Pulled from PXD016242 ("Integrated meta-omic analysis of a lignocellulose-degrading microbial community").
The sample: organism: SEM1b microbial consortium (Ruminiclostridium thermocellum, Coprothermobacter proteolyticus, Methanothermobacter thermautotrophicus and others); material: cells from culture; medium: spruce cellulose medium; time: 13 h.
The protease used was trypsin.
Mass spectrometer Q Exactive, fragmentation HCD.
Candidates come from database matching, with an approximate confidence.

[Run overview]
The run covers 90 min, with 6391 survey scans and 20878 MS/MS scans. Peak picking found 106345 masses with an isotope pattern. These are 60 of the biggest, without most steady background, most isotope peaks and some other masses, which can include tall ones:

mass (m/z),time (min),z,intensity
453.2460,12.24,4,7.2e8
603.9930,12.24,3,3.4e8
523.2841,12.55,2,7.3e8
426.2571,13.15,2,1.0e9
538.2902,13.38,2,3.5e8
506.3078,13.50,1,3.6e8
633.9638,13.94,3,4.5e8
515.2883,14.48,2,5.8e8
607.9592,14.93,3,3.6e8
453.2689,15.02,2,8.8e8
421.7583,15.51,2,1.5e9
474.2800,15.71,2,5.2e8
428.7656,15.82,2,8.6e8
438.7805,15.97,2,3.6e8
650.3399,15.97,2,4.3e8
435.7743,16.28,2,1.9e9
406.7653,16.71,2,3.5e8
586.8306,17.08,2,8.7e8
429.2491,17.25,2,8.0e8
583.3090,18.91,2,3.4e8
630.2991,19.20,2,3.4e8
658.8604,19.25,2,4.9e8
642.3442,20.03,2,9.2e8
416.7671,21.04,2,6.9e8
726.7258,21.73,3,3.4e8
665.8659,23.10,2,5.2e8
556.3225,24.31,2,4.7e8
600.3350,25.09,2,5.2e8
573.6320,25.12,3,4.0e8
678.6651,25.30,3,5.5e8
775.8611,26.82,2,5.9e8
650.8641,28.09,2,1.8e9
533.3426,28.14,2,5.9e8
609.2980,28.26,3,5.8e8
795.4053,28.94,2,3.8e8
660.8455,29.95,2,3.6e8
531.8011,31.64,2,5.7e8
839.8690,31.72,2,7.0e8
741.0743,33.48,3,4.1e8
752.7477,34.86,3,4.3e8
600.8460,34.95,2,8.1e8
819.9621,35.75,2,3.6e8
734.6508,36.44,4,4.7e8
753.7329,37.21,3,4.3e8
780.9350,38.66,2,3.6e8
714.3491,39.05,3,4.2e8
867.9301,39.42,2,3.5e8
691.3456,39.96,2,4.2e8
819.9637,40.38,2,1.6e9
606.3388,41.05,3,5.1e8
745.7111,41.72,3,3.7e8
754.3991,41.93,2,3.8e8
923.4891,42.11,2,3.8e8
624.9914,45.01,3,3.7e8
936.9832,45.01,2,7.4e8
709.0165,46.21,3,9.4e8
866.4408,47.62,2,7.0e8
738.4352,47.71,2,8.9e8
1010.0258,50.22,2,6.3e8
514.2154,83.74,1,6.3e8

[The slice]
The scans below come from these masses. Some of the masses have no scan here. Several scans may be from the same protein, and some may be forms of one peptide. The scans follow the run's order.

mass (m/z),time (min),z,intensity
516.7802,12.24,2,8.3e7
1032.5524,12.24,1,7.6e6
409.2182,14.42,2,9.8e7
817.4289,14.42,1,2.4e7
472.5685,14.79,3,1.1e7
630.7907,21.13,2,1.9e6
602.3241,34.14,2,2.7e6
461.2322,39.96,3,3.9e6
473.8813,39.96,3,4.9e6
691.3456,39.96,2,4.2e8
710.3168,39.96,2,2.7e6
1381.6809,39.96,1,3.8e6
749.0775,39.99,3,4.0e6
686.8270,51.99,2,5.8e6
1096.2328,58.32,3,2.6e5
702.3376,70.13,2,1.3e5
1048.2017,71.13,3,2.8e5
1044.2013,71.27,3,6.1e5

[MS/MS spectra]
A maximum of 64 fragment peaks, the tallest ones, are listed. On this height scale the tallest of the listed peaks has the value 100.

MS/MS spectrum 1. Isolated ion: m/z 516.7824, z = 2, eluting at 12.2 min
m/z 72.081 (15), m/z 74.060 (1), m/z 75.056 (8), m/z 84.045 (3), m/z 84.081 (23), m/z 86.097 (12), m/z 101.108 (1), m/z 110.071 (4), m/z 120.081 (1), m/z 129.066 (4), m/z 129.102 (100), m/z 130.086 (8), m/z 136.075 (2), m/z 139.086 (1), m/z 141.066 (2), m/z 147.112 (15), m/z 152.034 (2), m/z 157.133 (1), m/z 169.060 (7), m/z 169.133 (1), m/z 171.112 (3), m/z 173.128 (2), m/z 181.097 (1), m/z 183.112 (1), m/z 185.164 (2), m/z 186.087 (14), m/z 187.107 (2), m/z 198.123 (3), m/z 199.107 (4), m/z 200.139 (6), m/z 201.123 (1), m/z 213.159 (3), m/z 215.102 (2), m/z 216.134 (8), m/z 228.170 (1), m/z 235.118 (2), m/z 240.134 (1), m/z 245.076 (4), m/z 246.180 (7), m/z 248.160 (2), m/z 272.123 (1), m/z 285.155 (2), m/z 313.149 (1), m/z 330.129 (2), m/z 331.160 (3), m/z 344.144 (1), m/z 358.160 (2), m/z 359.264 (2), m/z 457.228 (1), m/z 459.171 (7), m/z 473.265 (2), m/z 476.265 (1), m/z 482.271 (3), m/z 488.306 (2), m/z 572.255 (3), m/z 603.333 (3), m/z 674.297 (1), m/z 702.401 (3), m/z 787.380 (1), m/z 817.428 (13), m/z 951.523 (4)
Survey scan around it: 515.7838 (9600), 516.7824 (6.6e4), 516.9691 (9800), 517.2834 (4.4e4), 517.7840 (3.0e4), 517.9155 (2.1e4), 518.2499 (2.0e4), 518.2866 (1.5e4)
Ion assignments:
m/z 147.112: y1
m/z 246.180: y2
m/z 359.264: y3
m/z 488.306: y4
m/z 603.333: y5
m/z 702.401: y6
m/z 817.428: y7
m/z 473.265: y8++
m/z 216.134: b2
m/z 331.160: b3
m/z 674.297: b6
m/z 787.380: b7
m/z 129.102: y1-H2O
m/z 130.086: y1-NH3
m/z 228.170: y2-H2O
m/z 198.123: b2-H2O
m/z 199.107: b2-NH3
m/z 313.149: b3-H2O
m/z 330.129: int(DVD)
m/z 344.144: int(VDE)
m/z 358.160: int(DEI)
m/z 457.228: int(VDEI)
m/z 459.171: int(DVDE)
m/z 72.081: V immonium
m/z 84.045: E-H2O immonium
m/z 84.081: K-NH3 immonium
m/z 86.097: L/I immonium
m/z 101.108: K immonium
ID: SKDVDEIVK
How sure: 0.99
Protein: Malic protein NAD-binding protein (Cthe_0344, A3DCA3, Acetivibrio thermocellus)

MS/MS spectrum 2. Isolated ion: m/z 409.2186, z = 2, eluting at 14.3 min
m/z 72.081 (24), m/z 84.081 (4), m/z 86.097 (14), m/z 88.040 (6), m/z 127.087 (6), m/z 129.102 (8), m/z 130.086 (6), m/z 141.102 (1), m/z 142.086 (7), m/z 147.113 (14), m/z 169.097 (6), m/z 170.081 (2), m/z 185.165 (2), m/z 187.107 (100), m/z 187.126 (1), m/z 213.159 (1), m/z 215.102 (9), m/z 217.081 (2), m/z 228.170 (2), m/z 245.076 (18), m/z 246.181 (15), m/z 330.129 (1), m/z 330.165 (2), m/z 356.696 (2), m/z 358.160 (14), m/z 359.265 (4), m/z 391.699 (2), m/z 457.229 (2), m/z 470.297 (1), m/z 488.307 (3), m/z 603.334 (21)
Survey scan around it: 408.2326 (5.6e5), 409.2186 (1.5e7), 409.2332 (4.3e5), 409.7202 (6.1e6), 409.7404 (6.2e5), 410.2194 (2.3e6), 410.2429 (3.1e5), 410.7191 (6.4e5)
Relative to scan 1, this peptide measures about 215.13 Da lighter. Recurring here: that scan's y1, y2, y3, y4 and y5.
Ion assignments:
m/z 147.113: y1
m/z 246.181: y2
m/z 359.265: y3
m/z 488.307: y4
m/z 603.334: y5
m/z 215.102: b2
m/z 330.129: b3
m/z 129.102: y1-H2O
m/z 130.086: y1-NH3
m/z 228.170: y2-H2O
m/z 470.297: y4-H2O
m/z 88.040: a1
m/z 187.107: a2
m/z 185.165: int(IV-CO)
m/z 213.159: int(IV)
m/z 217.081: int(DE-CO)
m/z 245.076: int(DE)
m/z 358.160: int(DEI)
m/z 457.229: int(VDEI)
m/z 72.081: V immonium
m/z 84.081: K-NH3 immonium
m/z 86.097: L/I immonium
ID: DVDEIVK
How sure: 0.99
Protein: Malic protein NAD-binding protein (Cthe_0344, A3DCA3, Acetivibrio thermocellus)

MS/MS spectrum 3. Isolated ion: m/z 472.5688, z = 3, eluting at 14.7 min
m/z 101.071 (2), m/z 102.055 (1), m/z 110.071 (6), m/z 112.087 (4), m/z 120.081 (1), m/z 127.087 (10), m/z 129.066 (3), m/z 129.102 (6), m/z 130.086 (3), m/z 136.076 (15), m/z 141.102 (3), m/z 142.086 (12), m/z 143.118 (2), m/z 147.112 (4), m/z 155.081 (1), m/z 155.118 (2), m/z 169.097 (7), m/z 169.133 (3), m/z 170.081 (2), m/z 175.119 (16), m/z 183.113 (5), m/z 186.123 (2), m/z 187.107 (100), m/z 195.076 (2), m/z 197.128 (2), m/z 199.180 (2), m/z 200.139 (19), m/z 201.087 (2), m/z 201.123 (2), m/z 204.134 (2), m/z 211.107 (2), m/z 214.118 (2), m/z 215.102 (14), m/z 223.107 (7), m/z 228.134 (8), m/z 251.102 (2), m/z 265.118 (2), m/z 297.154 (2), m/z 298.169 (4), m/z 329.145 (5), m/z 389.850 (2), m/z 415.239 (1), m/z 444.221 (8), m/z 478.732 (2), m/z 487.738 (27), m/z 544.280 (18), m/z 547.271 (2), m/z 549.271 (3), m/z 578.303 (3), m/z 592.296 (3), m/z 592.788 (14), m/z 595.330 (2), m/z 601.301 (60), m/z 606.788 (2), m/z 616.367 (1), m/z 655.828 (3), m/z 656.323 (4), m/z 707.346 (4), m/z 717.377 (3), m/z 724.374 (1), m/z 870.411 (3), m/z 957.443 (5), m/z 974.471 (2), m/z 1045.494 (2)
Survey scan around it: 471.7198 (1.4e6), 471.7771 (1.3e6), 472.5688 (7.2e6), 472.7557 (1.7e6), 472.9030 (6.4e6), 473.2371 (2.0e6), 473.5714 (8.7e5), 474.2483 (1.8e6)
Ion assignments:
m/z 175.119: y1
m/z 595.330: y4
m/z 298.169: y4++
m/z 724.374: y5
m/z 444.221: y6++
m/z 974.471: y7
m/z 487.738: y7++
m/z 544.280: y8++
m/z 601.301: y9++
m/z 215.102: b2
m/z 329.145: b3
m/z 415.239: y3-NH3
m/z 578.303: y4-NH3
m/z 707.346: y5-NH3
m/z 870.411: y6-NH3
m/z 957.443: y7-NH3
m/z 478.732: y7-H2O++
m/z 592.296: y9-H2O++
m/z 592.788: y9-NH3++
m/z 187.107: a2
m/z 183.113: int(LS-H2O)
m/z 186.123: int(VN-CO)
m/z 200.139: int(NL-CO)
m/z 201.123: int(LS)
m/z 214.118: int(VN)
m/z 223.107: int(SY-CO)
m/z 228.134: int(NL)
m/z 251.102: int(SY)
m/z 265.118: int(YT)
m/z 102.055: E immonium
m/z 112.087: R-NH3 immonium
m/z 136.076: Y immonium
ID: DVNLSYEYTRR
How sure: 0.99
Protein: Malic protein NAD-binding protein (Cthe_0344, A3DCA3, Acetivibrio thermocellus)

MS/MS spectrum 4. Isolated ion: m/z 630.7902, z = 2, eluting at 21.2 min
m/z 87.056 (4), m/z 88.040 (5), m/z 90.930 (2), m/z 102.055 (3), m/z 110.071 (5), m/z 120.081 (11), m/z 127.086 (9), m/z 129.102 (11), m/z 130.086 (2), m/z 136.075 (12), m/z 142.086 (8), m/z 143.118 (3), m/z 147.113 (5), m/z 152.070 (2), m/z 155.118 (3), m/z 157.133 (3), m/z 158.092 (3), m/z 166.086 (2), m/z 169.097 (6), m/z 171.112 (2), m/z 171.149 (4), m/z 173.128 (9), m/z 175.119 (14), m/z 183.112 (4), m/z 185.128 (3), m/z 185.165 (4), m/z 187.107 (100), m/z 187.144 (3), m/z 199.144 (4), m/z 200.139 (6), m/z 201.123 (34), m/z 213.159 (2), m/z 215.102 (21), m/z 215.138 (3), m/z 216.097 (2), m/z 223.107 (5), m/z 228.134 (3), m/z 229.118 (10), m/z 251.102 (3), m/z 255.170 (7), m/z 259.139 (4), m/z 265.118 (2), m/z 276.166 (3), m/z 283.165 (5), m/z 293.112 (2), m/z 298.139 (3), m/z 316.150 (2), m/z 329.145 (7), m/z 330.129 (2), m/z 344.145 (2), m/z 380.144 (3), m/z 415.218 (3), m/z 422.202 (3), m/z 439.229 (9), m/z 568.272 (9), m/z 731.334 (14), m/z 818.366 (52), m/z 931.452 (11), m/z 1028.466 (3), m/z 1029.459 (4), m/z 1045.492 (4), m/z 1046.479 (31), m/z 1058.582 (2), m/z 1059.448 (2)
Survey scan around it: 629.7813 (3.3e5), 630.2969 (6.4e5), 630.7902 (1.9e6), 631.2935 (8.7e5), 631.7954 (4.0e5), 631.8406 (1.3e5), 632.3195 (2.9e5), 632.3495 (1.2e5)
Ion assignments:
m/z 175.119: y1
m/z 276.166: y2
m/z 439.229: y3
m/z 568.272: y4
m/z 731.334: y5
m/z 818.366: y6
m/z 931.452: y7
m/z 1046.479: y8
m/z 215.102: b2
m/z 330.129: b3
m/z 158.092: y1-NH3
m/z 259.139: y2-NH3
m/z 422.202: y3-NH3
m/z 1028.466: y8-H2O
m/z 1029.459: y8-NH3
m/z 88.040: a1
m/z 187.107: a2
m/z 173.128: int(LS-CO)
m/z 183.112: int(LS-H2O)
m/z 201.123: int(LS)
m/z 223.107: int(SY-CO)
m/z 229.118: int(N(deam)L)
m/z 251.102: int(SY)
m/z 265.118: int(YT)
m/z 293.112: int(YE)
m/z 298.139: int(N(deam)LS-H2O)
m/z 316.150: int(N(deam)LS)
m/z 380.144: int(SYE)
m/z 415.218: int(VN(deam)LS)
m/z 102.055: E immonium
m/z 136.075: Y immonium
ID: DVN(deam)LSYEYTR
How sure: 0.99
Protein: Malic protein NAD-binding protein (Cthe_0344, A3DCA3, Acetivibrio thermocellus)

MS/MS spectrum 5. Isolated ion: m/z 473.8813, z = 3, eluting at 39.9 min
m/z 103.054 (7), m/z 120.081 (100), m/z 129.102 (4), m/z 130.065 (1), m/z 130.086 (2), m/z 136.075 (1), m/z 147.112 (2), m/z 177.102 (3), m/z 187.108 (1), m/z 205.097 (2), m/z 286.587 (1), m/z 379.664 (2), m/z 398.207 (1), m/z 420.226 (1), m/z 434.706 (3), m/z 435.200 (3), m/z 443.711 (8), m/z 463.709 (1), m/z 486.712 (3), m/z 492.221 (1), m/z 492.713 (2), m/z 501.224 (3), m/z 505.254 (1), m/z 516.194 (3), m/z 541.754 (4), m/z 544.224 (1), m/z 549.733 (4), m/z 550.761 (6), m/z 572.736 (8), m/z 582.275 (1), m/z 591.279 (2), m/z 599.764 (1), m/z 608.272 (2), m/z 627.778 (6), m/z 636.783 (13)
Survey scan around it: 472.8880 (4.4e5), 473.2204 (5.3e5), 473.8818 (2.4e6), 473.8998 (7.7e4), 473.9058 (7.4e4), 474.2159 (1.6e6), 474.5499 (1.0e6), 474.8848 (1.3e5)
Ion assignments:
m/z 147.112: y1
m/z 420.226: y3
m/z 501.224: y8++
m/z 550.761: y9++
m/z 608.272: y10++
m/z 636.783: y11++
m/z 205.097: b2
m/z 129.102: y1-H2O
m/z 130.086: y1-NH3
m/z 492.221: y8-H2O++
m/z 492.713: y8-NH3++
m/z 541.754: y9-H2O++
m/z 599.764: y10-NH3++
m/z 627.778: y11-H2O++
m/z 177.102: a2
m/z 120.081: F immonium
ID: FGDVDAFPLC(cam)IK + a calcium ion in place of two protons (+37.947 Da) (site open)
How sure: 0.90
Protein: Malic protein NAD-binding protein (Cthe_0344, A3DCA3, Acetivibrio thermocellus)

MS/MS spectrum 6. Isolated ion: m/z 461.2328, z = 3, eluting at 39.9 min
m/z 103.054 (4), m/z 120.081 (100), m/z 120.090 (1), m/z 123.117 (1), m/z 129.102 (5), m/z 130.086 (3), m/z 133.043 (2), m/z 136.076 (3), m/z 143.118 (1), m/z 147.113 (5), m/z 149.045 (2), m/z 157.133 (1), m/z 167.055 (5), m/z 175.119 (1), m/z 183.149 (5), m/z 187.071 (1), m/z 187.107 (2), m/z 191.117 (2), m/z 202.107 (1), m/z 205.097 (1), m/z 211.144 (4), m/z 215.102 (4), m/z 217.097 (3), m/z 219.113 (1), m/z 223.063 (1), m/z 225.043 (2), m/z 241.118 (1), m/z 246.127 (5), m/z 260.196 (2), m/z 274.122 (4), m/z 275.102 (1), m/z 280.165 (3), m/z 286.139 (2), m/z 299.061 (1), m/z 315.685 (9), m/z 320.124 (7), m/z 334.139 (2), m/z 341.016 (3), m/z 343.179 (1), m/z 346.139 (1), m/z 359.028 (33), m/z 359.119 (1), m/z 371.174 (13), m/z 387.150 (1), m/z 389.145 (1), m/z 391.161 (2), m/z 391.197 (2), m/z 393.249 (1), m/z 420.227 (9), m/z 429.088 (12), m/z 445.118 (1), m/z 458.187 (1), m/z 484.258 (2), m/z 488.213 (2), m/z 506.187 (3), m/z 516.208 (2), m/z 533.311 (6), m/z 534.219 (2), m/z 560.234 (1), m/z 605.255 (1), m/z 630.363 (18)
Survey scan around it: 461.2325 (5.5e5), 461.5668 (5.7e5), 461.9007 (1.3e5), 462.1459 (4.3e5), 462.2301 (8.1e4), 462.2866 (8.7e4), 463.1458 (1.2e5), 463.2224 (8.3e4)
Compared with scan 5, this peptide measures about 37.95 Da lighter. The peaks in common include that scan's b2, y1 and y3.
Ion assignments:
m/z 147.113: y1
m/z 260.196: y2
m/z 420.227: y3
m/z 533.311: y4
m/z 630.363: y5
m/z 315.685: y5++
m/z 205.097: b2
m/z 320.124: b3
m/z 534.219: b5
m/z 605.255: b6
m/z 129.102: y1-H2O
m/z 130.086: y1-NH3
m/z 516.208: b5-H2O
m/z 183.149: int(PL-CO)
m/z 187.071: int(DA)
m/z 187.107: int(DV-CO)
m/z 191.117: int(AF-CO)
m/z 211.144: int(PL)
m/z 215.102: int(DV)
m/z 219.113: int(AF)
m/z 246.127: int(LC(cam)-CO)
m/z 274.122: int(LC(cam))
m/z 286.139: int(VDA)
m/z 334.139: int(DAF)
m/z 371.174: int(PLC(cam))
m/z 387.150: int(GDVD)
m/z 484.258: int(PLC(cam)I)
m/z 120.081: F immonium
m/z 133.043: C(cam) immonium
ID: FGDVDAFPLC(cam)IK
How sure: 0.99
Protein: Malic protein NAD-binding protein (Cthe_0344, A3DCA3, Acetivibrio thermocellus)

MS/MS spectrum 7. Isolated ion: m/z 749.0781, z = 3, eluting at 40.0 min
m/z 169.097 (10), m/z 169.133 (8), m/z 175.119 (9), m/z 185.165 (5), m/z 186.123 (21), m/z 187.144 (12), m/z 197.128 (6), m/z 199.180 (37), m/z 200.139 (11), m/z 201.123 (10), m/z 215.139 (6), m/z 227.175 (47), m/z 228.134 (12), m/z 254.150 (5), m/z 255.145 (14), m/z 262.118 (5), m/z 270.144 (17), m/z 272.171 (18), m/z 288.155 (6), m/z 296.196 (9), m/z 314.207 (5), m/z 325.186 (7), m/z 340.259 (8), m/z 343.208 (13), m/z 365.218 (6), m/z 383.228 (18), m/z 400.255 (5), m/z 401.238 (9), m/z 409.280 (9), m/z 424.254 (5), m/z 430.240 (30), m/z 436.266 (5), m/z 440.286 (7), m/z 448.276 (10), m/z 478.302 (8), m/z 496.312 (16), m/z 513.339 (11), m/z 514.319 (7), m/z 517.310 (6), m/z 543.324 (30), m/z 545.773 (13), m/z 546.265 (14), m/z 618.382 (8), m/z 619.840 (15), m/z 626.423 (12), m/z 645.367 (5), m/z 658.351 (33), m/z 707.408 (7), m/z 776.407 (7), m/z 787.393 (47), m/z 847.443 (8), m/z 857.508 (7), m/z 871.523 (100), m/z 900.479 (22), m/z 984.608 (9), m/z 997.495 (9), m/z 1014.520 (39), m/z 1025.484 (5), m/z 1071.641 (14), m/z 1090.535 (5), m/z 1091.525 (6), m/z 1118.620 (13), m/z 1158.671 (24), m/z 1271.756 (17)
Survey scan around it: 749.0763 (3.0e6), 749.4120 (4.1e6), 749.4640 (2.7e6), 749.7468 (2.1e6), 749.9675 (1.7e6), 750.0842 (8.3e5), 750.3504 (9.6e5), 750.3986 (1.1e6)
Ion assignments:
m/z 175.119: y1
m/z 272.171: y2
m/z 343.208: y3
m/z 430.240: y4
m/z 543.324: y5
m/z 658.351: y6
m/z 787.393: y7
m/z 900.479: y8
m/z 1014.520: y9
m/z 215.139: b2
m/z 400.255: b3
m/z 513.339: b4
m/z 626.423: b5
m/z 857.508: b8
m/z 1118.620: b11
m/z 255.145: y2-NH3
m/z 997.495: y9-NH3
m/z 197.128: b2-H2O
m/z 383.228: b3-NH3
m/z 496.312: b4-NH3
m/z 187.144: a2
m/z 169.097: int(AP)
m/z 199.180: int(LI-CO)
m/z 200.139: int(IN-CO)
m/z 201.123: int(IS)
m/z 227.175: int(LI)
m/z 228.134: int(IN)
m/z 262.118: int(FGG)
m/z 296.196: int(LIS-H2O)
m/z 314.207: int(LIS)
ID: TIK(cam)LISGSFGGINLEDISAPR
How sure: 0.90
Protein: Malic protein NAD-binding protein (Cthe_0344, A3DCA3, Acetivibrio thermocellus)

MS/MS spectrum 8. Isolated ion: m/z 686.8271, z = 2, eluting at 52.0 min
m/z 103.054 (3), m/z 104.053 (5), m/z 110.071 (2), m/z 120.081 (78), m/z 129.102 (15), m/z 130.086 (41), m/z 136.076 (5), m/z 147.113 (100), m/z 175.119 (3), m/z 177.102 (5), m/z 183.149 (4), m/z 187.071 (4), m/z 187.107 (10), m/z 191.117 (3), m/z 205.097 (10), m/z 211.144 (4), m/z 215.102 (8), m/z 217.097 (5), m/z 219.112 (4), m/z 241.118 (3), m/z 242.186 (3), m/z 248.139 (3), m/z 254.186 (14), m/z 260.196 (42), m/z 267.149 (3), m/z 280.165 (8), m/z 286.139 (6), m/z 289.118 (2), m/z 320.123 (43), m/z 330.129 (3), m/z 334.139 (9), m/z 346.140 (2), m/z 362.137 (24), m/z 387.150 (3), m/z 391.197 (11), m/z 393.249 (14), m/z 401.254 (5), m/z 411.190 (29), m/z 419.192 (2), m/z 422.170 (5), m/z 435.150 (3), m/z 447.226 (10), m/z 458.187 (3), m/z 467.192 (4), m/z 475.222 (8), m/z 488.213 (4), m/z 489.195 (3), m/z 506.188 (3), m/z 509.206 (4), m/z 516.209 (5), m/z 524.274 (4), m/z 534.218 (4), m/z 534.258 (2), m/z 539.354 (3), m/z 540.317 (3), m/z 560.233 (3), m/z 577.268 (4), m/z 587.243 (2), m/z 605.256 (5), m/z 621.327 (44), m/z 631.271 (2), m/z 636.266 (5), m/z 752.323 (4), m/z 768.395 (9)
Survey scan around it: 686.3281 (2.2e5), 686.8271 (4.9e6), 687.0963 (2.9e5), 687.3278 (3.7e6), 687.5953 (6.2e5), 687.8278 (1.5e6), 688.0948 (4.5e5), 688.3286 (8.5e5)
Compared with scan 6, the neutral mass is about 9.04 Da lighter. Recurring here: that scan's b2, b3, b5, b6, y1 and y2. Shifted by that mass: that scan's y3 to 411.190, y4 to 524.274, y5 to 621.327.
Ion assignments:
m/z 147.113: y1
m/z 260.196: y2
m/z 411.190: y3
m/z 524.274: y4
m/z 621.327: y5
m/z 768.395: y6
m/z 205.097: b2
m/z 320.123: b3
m/z 419.192: b4
m/z 534.218: b5
m/z 605.256: b6
m/z 752.323: b7
m/z 129.102: y1-H2O
m/z 130.086: y1-NH3
m/z 242.186: y2-H2O
m/z 516.209: b5-H2O
m/z 587.243: b6-H2O
m/z 177.102: a2
m/z 391.197: a4
m/z 183.149: int(PL-CO)
m/z 187.071: int(DA)
m/z 187.107: int(DV-CO)
m/z 191.117: int(AF-CO)
m/z 211.144: int(PL)
m/z 215.102: int(DV)
m/z 219.112: int(AF)
m/z 286.139: int(VDA)
m/z 330.129: int(DVD)
m/z 334.139: int(DAF)
m/z 362.137: int(PLC(triox))
m/z 387.150: int(GDVD)
m/z 475.222: int(PLC(triox)I)
m/z 509.206: int(FPLC(triox))
m/z 120.081: F immonium
ID: FGDVDAFPLC(triox)IK
How sure: 0.90
Protein: Malic protein NAD-binding protein (Cthe_0344, A3DCA3, Acetivibrio thermocellus)

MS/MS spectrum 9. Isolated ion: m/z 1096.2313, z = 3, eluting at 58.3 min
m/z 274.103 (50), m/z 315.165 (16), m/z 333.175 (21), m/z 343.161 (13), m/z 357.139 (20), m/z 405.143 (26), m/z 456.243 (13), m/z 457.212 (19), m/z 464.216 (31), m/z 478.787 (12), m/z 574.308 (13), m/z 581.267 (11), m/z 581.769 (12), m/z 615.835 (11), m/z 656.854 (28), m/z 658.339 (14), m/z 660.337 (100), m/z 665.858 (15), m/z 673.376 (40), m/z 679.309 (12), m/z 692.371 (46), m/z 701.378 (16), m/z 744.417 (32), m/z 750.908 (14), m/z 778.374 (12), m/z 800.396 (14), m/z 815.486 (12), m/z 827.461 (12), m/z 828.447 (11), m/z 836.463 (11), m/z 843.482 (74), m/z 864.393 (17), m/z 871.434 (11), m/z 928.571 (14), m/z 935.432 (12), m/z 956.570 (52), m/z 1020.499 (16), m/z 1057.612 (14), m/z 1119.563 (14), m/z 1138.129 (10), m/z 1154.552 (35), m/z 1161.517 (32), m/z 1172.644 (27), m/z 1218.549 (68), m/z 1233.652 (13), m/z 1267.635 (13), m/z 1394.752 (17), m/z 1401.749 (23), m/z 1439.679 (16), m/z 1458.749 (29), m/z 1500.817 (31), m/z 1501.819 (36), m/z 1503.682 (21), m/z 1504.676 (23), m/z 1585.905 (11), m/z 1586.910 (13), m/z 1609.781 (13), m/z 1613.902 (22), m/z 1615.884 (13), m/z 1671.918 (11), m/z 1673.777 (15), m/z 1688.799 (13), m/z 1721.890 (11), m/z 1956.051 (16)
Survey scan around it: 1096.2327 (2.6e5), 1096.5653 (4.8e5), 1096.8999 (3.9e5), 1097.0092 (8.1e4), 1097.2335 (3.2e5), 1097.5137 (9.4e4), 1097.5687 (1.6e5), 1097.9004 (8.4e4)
Ion assignments:
m/z 333.175: y3
m/z 464.216: y4
m/z 660.337: y6
m/z 864.393: y8
m/z 935.432: y9
m/z 1161.517: y11
m/z 581.267: y11++
m/z 1218.549: y12
m/z 1503.682: y15
m/z 1673.777: y17
m/z 574.308: b4
m/z 673.376: b5
m/z 744.417: b6
m/z 843.482: b7
m/z 956.570: b8
m/z 478.787: b8++
m/z 1057.612: b9
m/z 1172.644: b10
m/z 665.858: b12++
m/z 1401.749: b13
m/z 701.378: b13++
m/z 1500.817: b14
m/z 750.908: b14++
m/z 1613.902: b15
m/z 1956.051: b19
m/z 315.165: y3-H2O
m/z 800.396: y8-CH4SO
m/z 871.434: y9-CH4SO
m/z 1154.552: y12-CH4SO
m/z 1267.635: y13-CH4SO
m/z 1439.679: y15-CH4SO
m/z 1609.781: y17-CH4SO
m/z 1020.499: y21-H2O++
m/z 656.854: b12-H2O++
m/z 692.371: b13-H2O++
m/z 815.486: a7
m/z 928.571: a8
m/z 1585.905: a15
m/z 274.103: int(TDG)
m/z 343.161: int(GLGD)
m/z 405.143: int(EAGM(ox))
m/z 457.212: int(PVME)
m/z 581.769: y11++ 13C
m/z 1501.819: b14 13C
m/z 1504.676: y15 13C
m/z 1586.910: a15 13C
ID: RW(kyn)NLVAVITDGTAVLGLGDIGPEAGM(ox)PVMEGK
How sure: 0.85
Protein: Malic protein NAD-binding protein (Cthe_0344, A3DCA3, Acetivibrio thermocellus)

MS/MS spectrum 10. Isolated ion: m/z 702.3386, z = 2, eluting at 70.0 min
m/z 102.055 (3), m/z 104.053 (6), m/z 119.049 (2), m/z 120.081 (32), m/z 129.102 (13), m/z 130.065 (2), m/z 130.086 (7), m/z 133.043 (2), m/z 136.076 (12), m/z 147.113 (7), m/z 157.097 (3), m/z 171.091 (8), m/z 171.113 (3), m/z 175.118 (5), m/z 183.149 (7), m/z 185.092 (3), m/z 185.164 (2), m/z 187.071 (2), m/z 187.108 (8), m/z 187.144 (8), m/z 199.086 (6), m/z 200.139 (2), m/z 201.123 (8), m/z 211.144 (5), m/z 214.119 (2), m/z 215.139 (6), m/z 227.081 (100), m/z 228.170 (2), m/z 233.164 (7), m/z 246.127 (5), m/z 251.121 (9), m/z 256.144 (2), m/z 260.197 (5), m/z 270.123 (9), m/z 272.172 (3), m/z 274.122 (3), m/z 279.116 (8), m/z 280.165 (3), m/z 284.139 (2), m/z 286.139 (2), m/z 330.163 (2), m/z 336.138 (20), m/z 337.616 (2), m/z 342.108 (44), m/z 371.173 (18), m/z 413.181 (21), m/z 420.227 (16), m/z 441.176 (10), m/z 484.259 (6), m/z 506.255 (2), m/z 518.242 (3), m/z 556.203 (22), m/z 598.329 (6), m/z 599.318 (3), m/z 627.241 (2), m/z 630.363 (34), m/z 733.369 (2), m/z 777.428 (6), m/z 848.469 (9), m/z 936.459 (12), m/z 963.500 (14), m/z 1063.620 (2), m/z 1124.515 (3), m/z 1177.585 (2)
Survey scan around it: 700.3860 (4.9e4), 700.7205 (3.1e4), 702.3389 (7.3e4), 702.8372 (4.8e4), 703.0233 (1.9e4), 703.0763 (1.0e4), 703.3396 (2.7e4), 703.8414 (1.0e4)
Ion assignments: none made
ID: none found

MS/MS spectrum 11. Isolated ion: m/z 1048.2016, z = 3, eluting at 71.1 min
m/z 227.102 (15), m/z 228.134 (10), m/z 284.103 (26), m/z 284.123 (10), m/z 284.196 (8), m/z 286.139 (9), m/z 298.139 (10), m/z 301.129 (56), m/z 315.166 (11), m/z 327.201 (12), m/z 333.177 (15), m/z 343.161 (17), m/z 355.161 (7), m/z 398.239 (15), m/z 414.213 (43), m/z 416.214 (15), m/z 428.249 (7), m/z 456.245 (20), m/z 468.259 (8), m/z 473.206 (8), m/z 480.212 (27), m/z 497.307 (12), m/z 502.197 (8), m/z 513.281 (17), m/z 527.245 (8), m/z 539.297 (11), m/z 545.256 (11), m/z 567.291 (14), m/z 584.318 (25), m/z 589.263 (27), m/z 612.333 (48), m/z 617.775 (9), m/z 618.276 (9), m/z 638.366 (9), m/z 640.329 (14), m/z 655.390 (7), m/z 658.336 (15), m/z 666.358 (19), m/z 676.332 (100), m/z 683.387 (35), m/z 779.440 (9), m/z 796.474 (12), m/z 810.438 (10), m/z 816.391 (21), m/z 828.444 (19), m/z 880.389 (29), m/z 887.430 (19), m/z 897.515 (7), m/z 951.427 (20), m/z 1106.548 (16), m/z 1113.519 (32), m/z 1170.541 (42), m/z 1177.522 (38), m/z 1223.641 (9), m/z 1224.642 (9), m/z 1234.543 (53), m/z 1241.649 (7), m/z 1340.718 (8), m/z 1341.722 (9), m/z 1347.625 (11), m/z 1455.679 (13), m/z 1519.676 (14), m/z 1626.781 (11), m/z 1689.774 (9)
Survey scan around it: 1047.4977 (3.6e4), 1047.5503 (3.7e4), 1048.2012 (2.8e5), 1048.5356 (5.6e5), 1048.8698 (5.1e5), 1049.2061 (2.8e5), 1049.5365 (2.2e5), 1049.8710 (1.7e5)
Ion assignments:
m/z 333.177: y3
m/z 480.212: y4
m/z 676.332: y6
m/z 880.389: y8
m/z 951.427: y9
m/z 1177.522: y11
m/z 589.263: y11++
m/z 1234.543: y12
m/z 617.775: y12++
m/z 1347.625: y13
m/z 1519.676: y15
m/z 1689.774: y17
m/z 301.129: b2
m/z 414.213: b3
m/z 513.281: b4
m/z 584.318: b5
m/z 683.387: b6
m/z 796.474: b7
m/z 897.515: b8
m/z 1241.649: b12
m/z 1340.718: b13
m/z 315.166: y3-H2O
m/z 416.214: y4-CH4SO
m/z 612.333: y6-CH4SO
m/z 816.391: y8-CH4SO
m/z 887.430: y9-CH4SO
m/z 1113.519: y11-CH4SO
m/z 1170.541: y12-CH4SO
m/z 1455.679: y15-CH4SO
m/z 284.103: b2-NH3
m/z 567.291: b5-NH3
m/z 666.358: b6-NH3
m/z 779.440: b7-NH3
m/z 1223.641: b12-H2O
m/z 655.390: a6
m/z 227.102: int(PE)
m/z 228.134: int(NL)
m/z 284.123: int(GPE)
m/z 284.196: int(LVA)
m/z 286.139: int(LGD)
m/z 298.139: int(PEA)
m/z 327.201: int(NLV)
m/z 343.161: int(GLGD)
m/z 355.161: int(GPEA)
m/z 398.239: int(NLVA)
m/z 473.206: int(PVM(ox)E)
m/z 502.197: int(PEAGM(ox))
m/z 618.276: y12++ 13C
m/z 1224.642: b12-H2O 13C
m/z 1341.722: b13 13C
ID: WNLVAVITDGTAVLGLGDIGPEAGM(ox)PVM(ox)EGK
How sure: 0.99
Protein: Malic protein NAD-binding protein (Cthe_0344, A3DCA3, Acetivibrio thermocellus)

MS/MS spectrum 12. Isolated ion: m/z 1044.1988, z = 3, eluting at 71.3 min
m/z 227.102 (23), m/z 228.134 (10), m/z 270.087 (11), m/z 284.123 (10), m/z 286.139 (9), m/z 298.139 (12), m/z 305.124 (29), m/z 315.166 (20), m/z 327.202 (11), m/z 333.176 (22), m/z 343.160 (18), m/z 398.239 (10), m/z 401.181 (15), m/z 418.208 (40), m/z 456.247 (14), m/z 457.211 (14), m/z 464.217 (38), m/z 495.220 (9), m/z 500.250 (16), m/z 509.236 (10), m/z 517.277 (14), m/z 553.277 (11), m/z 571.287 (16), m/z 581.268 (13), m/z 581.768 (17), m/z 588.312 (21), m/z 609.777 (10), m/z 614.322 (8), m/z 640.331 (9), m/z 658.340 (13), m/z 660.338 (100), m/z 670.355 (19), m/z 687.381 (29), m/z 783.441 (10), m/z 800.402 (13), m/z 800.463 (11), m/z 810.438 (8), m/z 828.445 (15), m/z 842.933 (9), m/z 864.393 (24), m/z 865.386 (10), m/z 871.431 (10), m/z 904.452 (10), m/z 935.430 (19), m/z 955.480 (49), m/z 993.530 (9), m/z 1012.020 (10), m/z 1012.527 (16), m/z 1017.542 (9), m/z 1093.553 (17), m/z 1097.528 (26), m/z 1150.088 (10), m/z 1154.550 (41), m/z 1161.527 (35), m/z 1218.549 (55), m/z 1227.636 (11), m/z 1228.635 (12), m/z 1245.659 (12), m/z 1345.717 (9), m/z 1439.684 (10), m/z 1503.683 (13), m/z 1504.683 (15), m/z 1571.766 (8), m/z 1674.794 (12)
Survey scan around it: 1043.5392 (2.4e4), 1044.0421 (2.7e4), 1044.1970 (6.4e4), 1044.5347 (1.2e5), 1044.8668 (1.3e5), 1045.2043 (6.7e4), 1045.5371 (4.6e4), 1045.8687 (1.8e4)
Relative to scan 9, this peptide measures about 156.10 Da lighter. Shared peaks include scan 9's y4, y6, y8, y9, y11, y11++, y12 and y15. Moved by the same mass: scan 9's b4 to 418.208 (b3 here), b5 to 517.277 (b4 here), b6 to 588.312 (b5 here), b7 to 687.381 (b6 here), b8 to 800.463 (b7 here).
Ion assignments:
m/z 333.176: y3
m/z 464.217: y4
m/z 660.338: y6
m/z 864.393: y8
m/z 935.430: y9
m/z 1161.527: y11
m/z 581.268: y11++
m/z 1218.549: y12
m/z 609.777: y12++
m/z 1503.683: y15
m/z 305.124: b2
m/z 418.208: b3
m/z 517.277: b4
m/z 588.312: b5
m/z 687.381: b6
m/z 800.463: b7
m/z 315.166: y3-H2O
m/z 871.431: y9-CH4SO
m/z 1097.528: y11-CH4SO
m/z 1154.550: y12-CH4SO
m/z 1439.684: y15-CH4SO
m/z 401.181: b3-NH3
m/z 500.250: b4-NH3
m/z 571.287: b5-NH3
m/z 670.355: b6-NH3
m/z 783.441: b7-NH3
m/z 1227.636: b12-H2O
m/z 227.102: int(PE)
m/z 228.134: int(NL)
m/z 284.123: int(GPE)
m/z 286.139: int(LGD)
m/z 298.139: int(PEA)
m/z 327.202: int(NLV)
m/z 343.160: int(GLGD)
m/z 398.239: int(NLVA)
m/z 457.211: int(PVME)
m/z 581.768: y11++ 13C
m/z 1228.635: b12-H2O 13C
m/z 1504.683: y15 13C
ID: W(kyn)NLVAVITDGTAVLGLGDIGPEAGM(ox)PVMEGK
How sure: 0.85
Protein: Malic protein NAD-binding protein (Cthe_0344, A3DCA3, Acetivibrio thermocellus)

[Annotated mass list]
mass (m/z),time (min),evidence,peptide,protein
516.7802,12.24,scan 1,SKDVDEIVK,Malic protein NAD-binding protein (A3DCA3)
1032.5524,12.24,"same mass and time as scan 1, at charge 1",SKDVDEIVK,Malic protein NAD-binding protein (A3DCA3)
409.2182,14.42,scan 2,DVDEIVK,Malic protein NAD-binding protein (A3DCA3)
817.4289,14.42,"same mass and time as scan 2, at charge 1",DVDEIVK,Malic protein NAD-binding protein (A3DCA3)
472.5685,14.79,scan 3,DVNLSYEYTRR,Malic protein NAD-binding protein (A3DCA3)
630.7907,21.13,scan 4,DVN(deam)LSYEYTR,Malic protein NAD-binding protein (A3DCA3)
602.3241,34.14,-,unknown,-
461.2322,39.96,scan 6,FGDVDAFPLC(cam)IK,Malic protein NAD-binding protein (A3DCA3)
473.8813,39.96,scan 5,"FGDVDAFPLC(cam)IK and a calcium ion in place of two protons (+37.947 Da), position not fixed by the fragments",Malic protein NAD-binding protein (A3DCA3)
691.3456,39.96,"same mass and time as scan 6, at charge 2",FGDVDAFPLC(cam)IK,Malic protein NAD-binding protein (A3DCA3)
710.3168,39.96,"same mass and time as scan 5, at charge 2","FGDVDAFPLC(cam)IK plus a calcium ion in place of two protons (+37.947 Da), site not determined",Malic protein NAD-binding protein (A3DCA3)
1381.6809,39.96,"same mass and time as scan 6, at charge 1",FGDVDAFPLC(cam)IK,Malic protein NAD-binding protein (A3DCA3)
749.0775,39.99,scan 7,TIK(cam)LISGSFGGINLEDISAPR,Malic protein NAD-binding protein (A3DCA3)
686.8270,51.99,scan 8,FGDVDAFPLC(triox)IK,Malic protein NAD-binding protein (A3DCA3)
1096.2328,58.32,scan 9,RW(kyn)NLVAVITDGTAVLGLGDIGPEAGM(ox)PVMEGK,Malic protein NAD-binding protein (A3DCA3)
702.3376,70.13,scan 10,unknown,-
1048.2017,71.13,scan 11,WNLVAVITDGTAVLGLGDIGPEAGM(ox)PVM(ox)EGK,Malic protein NAD-binding protein (A3DCA3)
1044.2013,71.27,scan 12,W(kyn)NLVAVITDGTAVLGLGDIGPEAGM(ox)PVMEGK,Malic protein NAD-binding protein (A3DCA3)

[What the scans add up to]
- Scans 1, 2, 3, 4, 5, 6, 7, 8, 9, 11 and 12: 8 peptides of Malic protein NAD-binding protein (Cthe_0344, A3DCA3, Acetivibrio thermocellus). These scans cover residues 50-91 and 98-139 of its 390 residues.